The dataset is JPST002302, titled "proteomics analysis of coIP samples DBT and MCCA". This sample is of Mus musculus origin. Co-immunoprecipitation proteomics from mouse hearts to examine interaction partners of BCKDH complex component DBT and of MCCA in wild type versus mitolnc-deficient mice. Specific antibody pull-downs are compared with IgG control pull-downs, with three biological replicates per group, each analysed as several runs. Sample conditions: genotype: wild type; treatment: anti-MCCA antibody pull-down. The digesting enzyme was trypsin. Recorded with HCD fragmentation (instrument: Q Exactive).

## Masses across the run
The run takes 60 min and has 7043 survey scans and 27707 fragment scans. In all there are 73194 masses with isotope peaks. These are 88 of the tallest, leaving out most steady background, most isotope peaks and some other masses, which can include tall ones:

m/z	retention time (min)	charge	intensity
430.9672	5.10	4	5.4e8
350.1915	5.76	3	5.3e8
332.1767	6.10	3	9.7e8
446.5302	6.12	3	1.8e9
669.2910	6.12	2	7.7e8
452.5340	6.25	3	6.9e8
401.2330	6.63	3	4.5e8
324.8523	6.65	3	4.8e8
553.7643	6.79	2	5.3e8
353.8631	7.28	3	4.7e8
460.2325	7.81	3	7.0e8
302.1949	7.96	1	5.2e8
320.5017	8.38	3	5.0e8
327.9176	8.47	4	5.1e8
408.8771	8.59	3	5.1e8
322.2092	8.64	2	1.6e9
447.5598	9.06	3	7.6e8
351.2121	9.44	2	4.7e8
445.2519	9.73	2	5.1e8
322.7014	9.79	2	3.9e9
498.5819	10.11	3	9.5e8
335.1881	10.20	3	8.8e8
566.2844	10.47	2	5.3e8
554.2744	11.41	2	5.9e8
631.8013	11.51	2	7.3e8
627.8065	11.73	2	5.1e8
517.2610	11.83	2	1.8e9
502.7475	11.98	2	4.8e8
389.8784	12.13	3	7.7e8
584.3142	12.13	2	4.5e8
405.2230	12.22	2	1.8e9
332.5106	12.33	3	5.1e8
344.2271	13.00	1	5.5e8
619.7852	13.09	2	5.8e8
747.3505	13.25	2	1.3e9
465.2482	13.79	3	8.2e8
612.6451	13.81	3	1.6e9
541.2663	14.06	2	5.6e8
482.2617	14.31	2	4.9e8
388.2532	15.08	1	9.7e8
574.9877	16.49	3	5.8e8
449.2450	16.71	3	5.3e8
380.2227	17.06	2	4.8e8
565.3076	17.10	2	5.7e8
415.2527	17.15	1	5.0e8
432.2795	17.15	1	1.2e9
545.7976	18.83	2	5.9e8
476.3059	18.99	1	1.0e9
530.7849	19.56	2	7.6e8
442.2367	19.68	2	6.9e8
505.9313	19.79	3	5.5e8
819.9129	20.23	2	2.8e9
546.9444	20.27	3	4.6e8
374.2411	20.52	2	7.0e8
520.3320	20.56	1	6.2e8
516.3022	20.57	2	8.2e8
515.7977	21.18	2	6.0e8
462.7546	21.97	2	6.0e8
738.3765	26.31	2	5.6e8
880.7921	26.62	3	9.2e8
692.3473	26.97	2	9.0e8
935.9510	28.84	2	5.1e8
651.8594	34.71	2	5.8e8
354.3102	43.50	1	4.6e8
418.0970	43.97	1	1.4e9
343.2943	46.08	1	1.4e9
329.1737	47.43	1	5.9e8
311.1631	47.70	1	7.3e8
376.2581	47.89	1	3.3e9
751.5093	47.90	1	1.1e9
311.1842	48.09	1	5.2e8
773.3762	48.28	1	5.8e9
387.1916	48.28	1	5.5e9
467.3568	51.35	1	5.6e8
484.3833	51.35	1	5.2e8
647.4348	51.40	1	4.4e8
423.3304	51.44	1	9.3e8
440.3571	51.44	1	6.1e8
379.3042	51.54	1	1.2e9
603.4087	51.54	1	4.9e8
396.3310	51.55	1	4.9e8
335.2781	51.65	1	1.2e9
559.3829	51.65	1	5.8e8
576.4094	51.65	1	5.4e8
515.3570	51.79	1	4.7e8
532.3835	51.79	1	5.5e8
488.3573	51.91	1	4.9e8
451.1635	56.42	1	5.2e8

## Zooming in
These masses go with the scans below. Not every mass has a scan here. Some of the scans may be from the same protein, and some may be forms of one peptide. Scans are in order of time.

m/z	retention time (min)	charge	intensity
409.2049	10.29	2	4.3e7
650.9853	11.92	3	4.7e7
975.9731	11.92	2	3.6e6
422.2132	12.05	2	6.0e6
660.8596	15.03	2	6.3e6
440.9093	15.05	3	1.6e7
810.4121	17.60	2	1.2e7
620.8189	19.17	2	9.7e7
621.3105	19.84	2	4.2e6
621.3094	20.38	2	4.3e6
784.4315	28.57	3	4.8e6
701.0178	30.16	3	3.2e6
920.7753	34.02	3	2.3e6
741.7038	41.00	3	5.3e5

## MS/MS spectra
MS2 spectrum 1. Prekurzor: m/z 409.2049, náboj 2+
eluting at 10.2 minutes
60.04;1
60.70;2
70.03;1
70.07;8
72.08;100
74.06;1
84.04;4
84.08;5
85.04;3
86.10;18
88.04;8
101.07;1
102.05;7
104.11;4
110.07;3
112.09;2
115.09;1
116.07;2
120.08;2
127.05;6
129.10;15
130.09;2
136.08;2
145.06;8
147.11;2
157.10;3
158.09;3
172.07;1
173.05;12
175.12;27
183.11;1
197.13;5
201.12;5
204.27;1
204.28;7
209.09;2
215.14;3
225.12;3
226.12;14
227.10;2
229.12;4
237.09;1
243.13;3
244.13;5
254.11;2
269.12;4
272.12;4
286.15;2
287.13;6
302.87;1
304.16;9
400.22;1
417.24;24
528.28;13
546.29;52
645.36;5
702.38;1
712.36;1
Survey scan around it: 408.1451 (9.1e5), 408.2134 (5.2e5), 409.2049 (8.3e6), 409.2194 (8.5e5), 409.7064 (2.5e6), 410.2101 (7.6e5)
Possible sequences:
1. DGVEIER | 99%
Labelled peaks:
* 72.08 = immonium V
* 84.04 = immonium E-H2O
* 86.10 = immonium L/I
* 88.04 = a1
* 102.05 = immonium E
* 112.09 = immonium R-NH3
* 129.10 = internal GV-CO
* 145.06 = a2
* 157.10 = internal GV
* 158.09 = y1-NH3
* 173.05 = b2
* 175.12 = y1
* 201.12 = internal VE-CO
* 215.14 = internal EI-CO
* 225.12 = internal EI-H2O
* 229.12 = internal VE
* 243.13 = internal EI
* 244.13 = a3
* 254.11 = b3-H2O
* 272.12 = b3
* 286.15 = y2-H2O
* 287.13 = y2-NH3
* 304.16 = y2
* 400.22 = y3-NH3
* 417.24 = y3
* 528.28 = y4-H2O
* 546.29 = y4
* 645.36 = y5
* 702.38 = y6

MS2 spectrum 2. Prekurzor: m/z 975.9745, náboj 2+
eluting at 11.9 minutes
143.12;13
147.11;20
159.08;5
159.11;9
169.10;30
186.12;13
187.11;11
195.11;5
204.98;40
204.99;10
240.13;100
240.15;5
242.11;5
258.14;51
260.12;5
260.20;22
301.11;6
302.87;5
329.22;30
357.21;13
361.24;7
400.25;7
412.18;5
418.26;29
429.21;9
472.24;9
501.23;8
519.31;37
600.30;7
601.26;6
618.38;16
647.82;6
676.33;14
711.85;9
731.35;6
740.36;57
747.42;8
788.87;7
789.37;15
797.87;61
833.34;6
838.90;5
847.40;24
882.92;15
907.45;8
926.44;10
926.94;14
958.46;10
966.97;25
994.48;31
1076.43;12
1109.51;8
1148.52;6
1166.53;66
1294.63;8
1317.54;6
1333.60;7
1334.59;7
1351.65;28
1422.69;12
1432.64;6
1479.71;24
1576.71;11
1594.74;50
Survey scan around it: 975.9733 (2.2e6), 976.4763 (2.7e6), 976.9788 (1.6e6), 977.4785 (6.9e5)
Possible sequences:
1. VSAVN(deam)GAGKGDSC(cam)EVTGTIK | 99%
Labelled peaks:
* 147.11 = y1
* 159.08 = internal SA
* 159.11 = a2
* 169.10 = b2-H2O
* 186.12 = internal GK
* 187.11 = b2
* 240.13 = b3-H2O
* 242.11 = internal TGT-H2O
* 258.14 = b3
* 260.12 = internal TGT
* 260.20 = y2
* 301.11 = internal N(deam)GAG
* 329.22 = a4
* 357.21 = b4
* 361.24 = y3
* 400.25 = y4-H2O
* 418.26 = y4
* 472.24 = b5
* 519.31 = y5
* 600.30 = b7
* 618.38 = y6
* 647.82 = y12^2
* 676.33 = y13^2
* 711.85 = y14^2
* 731.35 = y15-H2O^2
* 740.36 = y15^2
* 747.42 = y7
* 788.87 = y16-H2O^2
* 797.87 = y16^2
* 838.90 = y17-NH3^2
* 847.40 = y17^2
* 882.92 = y18^2
* 907.45 = y8
* 926.44 = y19^2
* 926.94 = y19^2 isotope
* 966.97 = p-H2O^2
* 994.48 = y9
* 1109.51 = y10
* 1148.52 = y11-H2O
* 1166.53 = y11
* 1294.63 = y12
* 1351.65 = y13
* 1422.69 = y14
* 1432.64 = b15
* 1479.71 = y15
* 1594.74 = y16

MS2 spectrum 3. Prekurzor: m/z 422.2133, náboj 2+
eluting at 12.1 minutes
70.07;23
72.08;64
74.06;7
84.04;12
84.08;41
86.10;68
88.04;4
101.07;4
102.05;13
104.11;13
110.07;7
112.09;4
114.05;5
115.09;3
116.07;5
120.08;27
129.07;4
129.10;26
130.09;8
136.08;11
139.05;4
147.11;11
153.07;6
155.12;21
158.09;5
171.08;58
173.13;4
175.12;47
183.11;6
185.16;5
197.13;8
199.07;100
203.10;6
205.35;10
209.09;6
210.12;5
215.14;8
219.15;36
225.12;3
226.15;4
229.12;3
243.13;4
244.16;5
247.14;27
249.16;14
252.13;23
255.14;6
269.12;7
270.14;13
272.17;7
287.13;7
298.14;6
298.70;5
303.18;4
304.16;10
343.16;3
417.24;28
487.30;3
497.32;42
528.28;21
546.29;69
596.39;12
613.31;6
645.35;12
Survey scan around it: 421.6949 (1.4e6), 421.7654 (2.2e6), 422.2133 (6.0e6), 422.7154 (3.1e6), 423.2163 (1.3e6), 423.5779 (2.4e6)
Against scan 1, the neutral mass is about 26.02 Da heavier. The peaks in common include scan 1's y1, y2, y3, y4 and y5. Shifted by that mass: scan 1's b2 to 199.07, b3 to 298.14.
Possible sequences:
1. (+26)-DGVEIER | 85%
2. something else | 15%
Labelled peaks:
* 72.08 = immonium V
* 84.04 = immonium E-H2O
* 86.10 = immonium L/I
* 88.04 = immonium D
* 102.05 = immonium E
* 112.09 = immonium R-NH3
* 114.05 = a1
* 158.09 = y1-NH3
* 171.08 = a2
* 175.12 = y1
* 199.07 = b2
* 215.14 = internal EI-CO
* 225.12 = internal EI-H2O
* 229.12 = internal VE
* 243.13 = internal EI
* 270.14 = a3
* 287.13 = y2-NH3
* 298.14 = b3
* 304.16 = y2
* 417.24 = y3
* 528.28 = y4-H2O
* 546.29 = y4
* 645.35 = y5

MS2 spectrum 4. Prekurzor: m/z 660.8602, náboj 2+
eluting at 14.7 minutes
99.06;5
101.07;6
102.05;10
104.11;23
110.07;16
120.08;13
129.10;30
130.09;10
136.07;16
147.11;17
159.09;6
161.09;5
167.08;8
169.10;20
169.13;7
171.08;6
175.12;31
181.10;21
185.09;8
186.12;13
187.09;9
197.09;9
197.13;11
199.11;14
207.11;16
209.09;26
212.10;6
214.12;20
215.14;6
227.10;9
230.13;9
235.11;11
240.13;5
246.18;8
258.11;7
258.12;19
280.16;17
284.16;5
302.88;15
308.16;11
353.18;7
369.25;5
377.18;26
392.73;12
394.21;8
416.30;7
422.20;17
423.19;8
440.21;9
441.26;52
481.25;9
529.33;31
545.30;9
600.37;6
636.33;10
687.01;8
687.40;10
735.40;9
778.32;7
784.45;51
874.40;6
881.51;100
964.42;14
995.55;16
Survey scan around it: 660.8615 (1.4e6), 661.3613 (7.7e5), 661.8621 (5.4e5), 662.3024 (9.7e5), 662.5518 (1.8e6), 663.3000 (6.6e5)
Possible sequences:
1. EPVNPPSAPSVVK | 99%
Labelled peaks:
* 102.05 = a1
* 129.10 = y1-H2O
* 130.09 = y1-NH3
* 147.11 = y1
* 167.08 = internal PS-H2O
* 169.10 = internal AP
* 169.13 = internal PV-CO
* 185.09 = internal PS
* 186.12 = internal VN-CO
* 197.13 = internal PV
* 199.11 = a2
* 209.09 = b2-H2O
* 212.10 = internal NP
* 214.12 = internal VN
* 227.10 = b2
* 246.18 = y2
* 284.16 = internal PSV
* 308.16 = b3-H2O
* 353.18 = internal PPSA
* 392.73 = y8^2
* 422.20 = b4-H2O
* 423.19 = b4-NH3
* 440.21 = b4
* 441.26 = y9^2
* 529.33 = y5
* 600.37 = y6
* 687.40 = y7
* 784.45 = y8
* 881.51 = y9
* 995.55 = y10

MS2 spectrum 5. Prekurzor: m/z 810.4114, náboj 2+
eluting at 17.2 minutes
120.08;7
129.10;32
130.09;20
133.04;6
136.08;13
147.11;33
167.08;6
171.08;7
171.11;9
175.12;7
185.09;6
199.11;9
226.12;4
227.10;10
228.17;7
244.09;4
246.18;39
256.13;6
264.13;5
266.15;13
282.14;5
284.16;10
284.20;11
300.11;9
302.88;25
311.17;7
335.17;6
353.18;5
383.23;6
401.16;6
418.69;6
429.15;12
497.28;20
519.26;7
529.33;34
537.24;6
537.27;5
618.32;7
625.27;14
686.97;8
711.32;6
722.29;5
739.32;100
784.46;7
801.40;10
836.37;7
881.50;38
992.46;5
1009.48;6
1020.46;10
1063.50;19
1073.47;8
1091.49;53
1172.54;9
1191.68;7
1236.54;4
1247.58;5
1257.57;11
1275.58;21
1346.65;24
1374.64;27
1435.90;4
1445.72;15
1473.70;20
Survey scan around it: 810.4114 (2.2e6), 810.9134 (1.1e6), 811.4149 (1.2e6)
Against scan 4, the neutral mass is about 299.10 Da heavier. Shared peaks include that scan's y1, y2, y5, y8 and y9. Shifted by that mass: scan 4's b4 to 739.32 (b6 here).
Possible sequences:
1. C(pyrocam)REPVNPPSAPSVVK | 75%
2. something else | 25%
Labelled peaks:
* 129.10 = y1-H2O
* 130.09 = y1-NH3
* 147.11 = y1
* 167.08 = internal PS-H2O
* 185.09 = internal PS
* 199.11 = internal EP-CO
* 227.10 = internal EP
* 228.17 = y2-H2O
* 246.18 = y2
* 256.13 = internal PSA
* 264.13 = internal PPS-H2O
* 266.15 = internal PSV-H2O
* 282.14 = internal PPS
* 284.16 = internal PSV
* 300.11 = b2
* 311.17 = internal PVN
* 353.18 = internal PPSA
* 383.23 = internal PSVV
* 401.16 = a3
* 418.69 = b7^2
* 429.15 = b3
* 529.33 = y5
* 537.24 = b10-H2O^2
* 625.27 = b5
* 711.32 = a6
* 722.29 = b6-NH3
* 739.32 = b6
* 784.46 = y8
* 801.40 = p-H2O^2
* 836.37 = b7
* 881.50 = y9
* 992.46 = a9
* 1020.46 = b9
* 1063.50 = a10
* 1073.47 = b10-H2O
* 1091.49 = b10
* 1191.68 = y12
* 1247.58 = a12
* 1257.57 = b12-H2O
* 1275.58 = b12
* 1346.65 = a13
* 1374.64 = b13
* 1445.72 = a14
* 1473.70 = b14

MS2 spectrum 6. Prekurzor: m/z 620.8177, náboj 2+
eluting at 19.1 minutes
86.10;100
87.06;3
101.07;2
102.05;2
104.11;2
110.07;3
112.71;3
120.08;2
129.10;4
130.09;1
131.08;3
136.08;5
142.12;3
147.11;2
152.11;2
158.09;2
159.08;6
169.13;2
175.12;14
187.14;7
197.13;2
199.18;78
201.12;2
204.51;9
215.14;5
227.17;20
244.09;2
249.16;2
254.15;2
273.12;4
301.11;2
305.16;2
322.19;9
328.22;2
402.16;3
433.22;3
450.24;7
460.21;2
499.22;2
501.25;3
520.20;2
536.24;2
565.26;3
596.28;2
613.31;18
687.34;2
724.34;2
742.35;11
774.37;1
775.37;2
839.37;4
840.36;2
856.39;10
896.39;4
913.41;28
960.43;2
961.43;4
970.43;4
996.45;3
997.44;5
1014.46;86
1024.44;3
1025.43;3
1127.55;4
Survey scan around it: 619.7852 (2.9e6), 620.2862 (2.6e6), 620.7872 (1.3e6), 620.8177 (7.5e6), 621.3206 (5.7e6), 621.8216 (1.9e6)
Possible sequences:
1. LITGNEYQFR | 99%
Labelled peaks:
* 86.10 = immonium L/I
* 87.06 = immonium N
* 101.07 = immonium Q
* 102.05 = immonium E
* 120.08 = immonium F
* 131.08 = internal TG-CO
* 136.08 = immonium Y
* 158.09 = y1-NH3
* 159.08 = internal TG
* 175.12 = y1
* 187.14 = internal IT-CO
* 197.13 = internal IT-H2O
* 199.18 = a2
* 215.14 = internal IT
* 227.17 = b2
* 244.09 = internal NE
* 273.12 = internal TGN
* 301.11 = internal GNE
* 305.16 = y2-NH3
* 322.19 = y2
* 328.22 = b3
* 402.16 = internal TGNE
* 433.22 = y3-NH3
* 450.24 = y3
* 499.22 = y8-NH3^2
* 596.28 = y4-NH3
* 613.31 = y4
* 724.34 = y5-H2O
* 742.35 = y5
* 774.37 = b7-NH3
* 839.37 = y6-NH3
* 856.39 = y6
* 896.39 = y7-NH3
* 913.41 = y7
* 996.45 = y8-H2O
* 997.44 = y8-NH3
* 1014.46 = y8
* 1127.55 = y9

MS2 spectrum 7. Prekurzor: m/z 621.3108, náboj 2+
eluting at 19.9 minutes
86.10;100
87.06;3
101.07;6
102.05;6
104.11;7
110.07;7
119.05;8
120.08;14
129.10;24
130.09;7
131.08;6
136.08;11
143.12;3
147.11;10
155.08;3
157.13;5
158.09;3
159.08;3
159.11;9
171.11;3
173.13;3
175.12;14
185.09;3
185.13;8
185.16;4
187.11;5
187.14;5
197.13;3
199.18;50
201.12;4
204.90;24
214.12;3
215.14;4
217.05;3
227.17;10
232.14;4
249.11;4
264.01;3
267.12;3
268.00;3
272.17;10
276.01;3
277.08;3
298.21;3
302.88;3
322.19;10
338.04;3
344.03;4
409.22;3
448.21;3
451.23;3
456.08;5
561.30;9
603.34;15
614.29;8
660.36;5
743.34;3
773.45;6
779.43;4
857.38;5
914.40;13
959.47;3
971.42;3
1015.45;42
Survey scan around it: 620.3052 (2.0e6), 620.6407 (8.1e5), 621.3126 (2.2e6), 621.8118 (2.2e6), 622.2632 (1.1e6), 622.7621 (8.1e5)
Relative to scan 6, the neutral mass is about 0.99 Da heavier. The peaks in common include that scan's b2, y1 and y2. Moved by the same mass: that scan's y3 to 451.23, y4 to 614.29, y5 to 743.34, y6 to 857.38, y7 to 914.40.
Possible sequences:
1. LITGNEYQ(deam)FR | 99%
Labelled peaks:
* 86.10 = immonium L/I
* 87.06 = immonium N
* 102.05 = immonium E
* 120.08 = immonium F
* 131.08 = internal TG-CO
* 136.08 = immonium Y
* 158.09 = y1-NH3
* 159.08 = internal TG
* 175.12 = y1
* 187.14 = internal IT-CO
* 197.13 = internal IT-H2O
* 199.18 = a2
* 215.14 = internal IT
* 227.17 = b2
* 322.19 = y2
* 451.23 = y3
* 614.29 = y4
* 743.34 = y5
* 857.38 = y6
* 914.40 = y7
* 1015.45 = y8

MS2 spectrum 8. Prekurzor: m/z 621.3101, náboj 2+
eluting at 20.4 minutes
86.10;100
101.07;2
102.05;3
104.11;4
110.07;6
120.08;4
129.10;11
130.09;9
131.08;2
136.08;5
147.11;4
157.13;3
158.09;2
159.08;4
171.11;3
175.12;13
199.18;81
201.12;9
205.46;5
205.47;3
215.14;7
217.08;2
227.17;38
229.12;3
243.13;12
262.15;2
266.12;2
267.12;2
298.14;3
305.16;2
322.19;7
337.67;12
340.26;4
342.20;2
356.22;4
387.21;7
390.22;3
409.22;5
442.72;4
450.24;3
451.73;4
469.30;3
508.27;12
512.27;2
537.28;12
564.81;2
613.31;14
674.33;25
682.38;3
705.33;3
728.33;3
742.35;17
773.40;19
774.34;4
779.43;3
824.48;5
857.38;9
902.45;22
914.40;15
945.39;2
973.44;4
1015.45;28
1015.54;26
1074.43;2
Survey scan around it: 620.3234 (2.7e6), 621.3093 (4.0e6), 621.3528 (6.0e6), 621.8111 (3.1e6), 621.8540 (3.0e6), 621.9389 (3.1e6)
The same precursor as scan 7 and at about the same time. A modification may sit on another residue here, which would move the fragments between the two sites. Shared peaks include scan 7's b2, y1, y2, y6, y7 and y8.
Possible sequences:
1. LITGN(deam)EYQFR | 99%
Labelled peaks:
* 86.10 = immonium L/I
* 101.07 = immonium Q
* 102.05 = immonium E
* 120.08 = immonium F
* 131.08 = internal TG-CO
* 136.08 = immonium Y
* 158.09 = y1-NH3
* 159.08 = internal TG
* 175.12 = y1
* 199.18 = a2
* 215.14 = internal IT
* 227.17 = b2
* 305.16 = y2-NH3
* 322.19 = y2
* 450.24 = y3
* 613.31 = y4
* 742.35 = y5
* 857.38 = y6
* 914.40 = y7
* 1015.45 = y8

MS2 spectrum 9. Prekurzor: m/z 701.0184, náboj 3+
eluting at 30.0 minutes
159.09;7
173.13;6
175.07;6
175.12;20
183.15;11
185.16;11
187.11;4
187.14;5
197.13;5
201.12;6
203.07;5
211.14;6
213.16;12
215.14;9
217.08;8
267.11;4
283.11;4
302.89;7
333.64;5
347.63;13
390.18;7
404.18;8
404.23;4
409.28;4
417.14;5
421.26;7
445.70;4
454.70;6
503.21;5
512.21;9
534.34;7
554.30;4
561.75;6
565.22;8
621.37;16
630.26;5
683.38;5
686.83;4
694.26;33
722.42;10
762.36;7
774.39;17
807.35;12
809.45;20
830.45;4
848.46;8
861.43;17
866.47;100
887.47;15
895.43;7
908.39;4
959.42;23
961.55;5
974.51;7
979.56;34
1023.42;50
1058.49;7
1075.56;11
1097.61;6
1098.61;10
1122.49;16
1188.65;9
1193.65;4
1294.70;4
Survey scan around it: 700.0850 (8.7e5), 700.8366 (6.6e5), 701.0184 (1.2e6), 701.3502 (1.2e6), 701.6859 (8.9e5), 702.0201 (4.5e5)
Possible sequences:
1. RM(ox)NM(ox)EITDVLGSTSLFVR | 99%
Labelled peaks:
* 173.13 = internal SL-CO
* 175.12 = y1
* 185.16 = internal VL-CO
* 187.14 = internal IT-CO
* 197.13 = internal IT-H2O
* 201.12 = internal SL
* 213.16 = internal VL
* 215.14 = internal IT
* 217.08 = internal TD
* 283.11 = b4^2
* 347.63 = b5^2
* 404.18 = b6^2
* 404.23 = y3-NH3
* 421.26 = y3
* 445.70 = b7-H2O^2
* 454.70 = b7^2
* 503.21 = b8-H2O^2
* 512.21 = b8^2
* 534.34 = y4
* 561.75 = b9^2
* 565.22 = b4
* 621.37 = y5
* 630.26 = b5-CH4SO
* 694.26 = b5
* 722.42 = y6
* 807.35 = b6
* 809.45 = y7
* 848.46 = y8-H2O
* 866.47 = y8
* 908.39 = b7
* 959.42 = b8-CH4SO
* 961.55 = y9-H2O
* 979.56 = y9
* 1023.42 = b8
* 1058.49 = b9-CH4SO
* 1122.49 = b9
* 1193.65 = y11
* 1294.70 = y12

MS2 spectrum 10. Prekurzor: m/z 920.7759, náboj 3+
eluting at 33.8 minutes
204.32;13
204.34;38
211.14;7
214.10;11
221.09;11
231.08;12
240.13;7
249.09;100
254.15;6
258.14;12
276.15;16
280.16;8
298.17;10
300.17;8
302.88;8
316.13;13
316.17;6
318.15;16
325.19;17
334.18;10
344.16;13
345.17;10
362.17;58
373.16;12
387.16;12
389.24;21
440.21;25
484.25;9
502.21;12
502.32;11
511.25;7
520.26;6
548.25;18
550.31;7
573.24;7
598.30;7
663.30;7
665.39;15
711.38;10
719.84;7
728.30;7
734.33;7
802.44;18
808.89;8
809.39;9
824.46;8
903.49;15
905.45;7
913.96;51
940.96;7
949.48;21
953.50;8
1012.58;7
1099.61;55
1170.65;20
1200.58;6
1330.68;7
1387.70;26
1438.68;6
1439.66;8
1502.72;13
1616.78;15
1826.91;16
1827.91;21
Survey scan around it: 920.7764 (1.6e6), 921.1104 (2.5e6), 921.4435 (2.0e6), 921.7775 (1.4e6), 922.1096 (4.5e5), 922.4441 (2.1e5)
Possible sequences:
1. M(ox)TLWWEAPLNDGC(cam)APVTHYIIEK | 99%
Labelled peaks:
* 211.14 = internal PL
* 221.09 = a2
* 231.08 = b2-H2O
* 249.09 = b2
* 258.14 = y2-H2O
* 276.15 = y2
* 298.17 = b3-CH4SO
* 300.17 = internal LW
* 316.13 = internal WE
* 325.19 = internal PLN
* 334.18 = a3
* 344.16 = b3-H2O
* 345.17 = internal WW-CO
* 362.17 = b3
* 373.16 = internal WW
* 387.16 = internal WEA
* 389.24 = y3
* 440.21 = internal PLND
* 484.25 = b4-CH4SO
* 502.21 = internal WWE
* 502.32 = y4
* 520.26 = a4
* 548.25 = b4
* 550.31 = y9^2
* 573.24 = internal WWEA
* 598.30 = internal PVTHY
* 665.39 = y5
* 711.38 = internal PVTHYI
* 734.33 = b5
* 802.44 = y6
* 808.89 = y14^2
* 809.39 = y14^2 isotope
* 903.49 = y7
* 905.45 = y16-NH3^2
* 913.96 = y16^2
* 940.96 = y17-NH3^2
* 949.48 = y17^2
* 1099.61 = y9
* 1170.65 = y10
* 1330.68 = y11
* 1387.70 = y12
* 1502.72 = y13
* 1616.78 = y14
* 1826.91 = y16
* 1827.91 = y16 isotope

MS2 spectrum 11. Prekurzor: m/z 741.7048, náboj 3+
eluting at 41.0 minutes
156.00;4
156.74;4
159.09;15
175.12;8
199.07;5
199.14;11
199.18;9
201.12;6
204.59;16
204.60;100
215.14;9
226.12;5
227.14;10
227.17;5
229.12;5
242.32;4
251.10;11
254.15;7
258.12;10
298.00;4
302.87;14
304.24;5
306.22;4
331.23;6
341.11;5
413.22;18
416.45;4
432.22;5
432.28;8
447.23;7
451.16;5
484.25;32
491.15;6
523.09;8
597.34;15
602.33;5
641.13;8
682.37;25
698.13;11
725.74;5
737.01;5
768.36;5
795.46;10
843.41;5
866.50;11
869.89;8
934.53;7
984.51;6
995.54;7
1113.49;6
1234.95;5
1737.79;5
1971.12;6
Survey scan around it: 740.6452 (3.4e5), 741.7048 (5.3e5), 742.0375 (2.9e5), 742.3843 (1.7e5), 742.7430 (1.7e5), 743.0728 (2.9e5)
Possible sequences:
1. (ac)-LAWALIEDNC(cam)EALSYTAIK | 90%
Labelled peaks:
* 159.09 = immonium W
* 199.14 = a2
* 227.14 = b2
* 331.23 = y3
* 413.22 = b3
* 432.28 = y4
* 484.25 = b4
* 597.34 = b5
* 682.37 = y6
* 795.46 = y7
* 866.50 = y8
* 995.54 = y9

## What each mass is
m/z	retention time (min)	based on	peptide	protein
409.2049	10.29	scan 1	DGVEIER	Ttn
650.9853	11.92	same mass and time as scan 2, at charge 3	VSAVN(deam)GAGKGDSC(cam)EVTGTIK	Ttn
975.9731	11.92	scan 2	VSAVN(deam)GAGKGDSC(cam)EVTGTIK	Ttn
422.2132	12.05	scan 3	(+26)-DGVEIER	Ttn
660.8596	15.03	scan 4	EPVNPPSAPSVVK	Ttn
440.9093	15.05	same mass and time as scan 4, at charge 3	EPVNPPSAPSVVK	Ttn
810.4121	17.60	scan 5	C(pyrocam)REPVNPPSAPSVVK (uncertain)	Ttn, if the peptide is right
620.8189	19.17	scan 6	LITGNEYQFR	Ttn
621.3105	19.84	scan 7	LITGNEYQ(deam)FR	Ttn
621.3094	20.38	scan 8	LITGN(deam)EYQFR	Ttn
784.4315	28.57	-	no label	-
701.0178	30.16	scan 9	RM(ox)NM(ox)EITDVLGSTSLFVR	Ttn
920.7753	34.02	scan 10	M(ox)TLWWEAPLNDGC(cam)APVTHYIIEK	Ttn
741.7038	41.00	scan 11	(ac)-LAWALIEDNC(cam)EALSYTAIK	Ttn

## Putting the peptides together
- Scans 1, 2, 3, 4, 6, 7, 8, 9, 10 and 11: 7 peptides of Titin (Ttn, A2ASS6). These scans cover residues 29784-29808, 29858-29880, 29886-29914, 30038-30050 and 30117-30136 of its 35213 residues. Scan 5 may belong here too.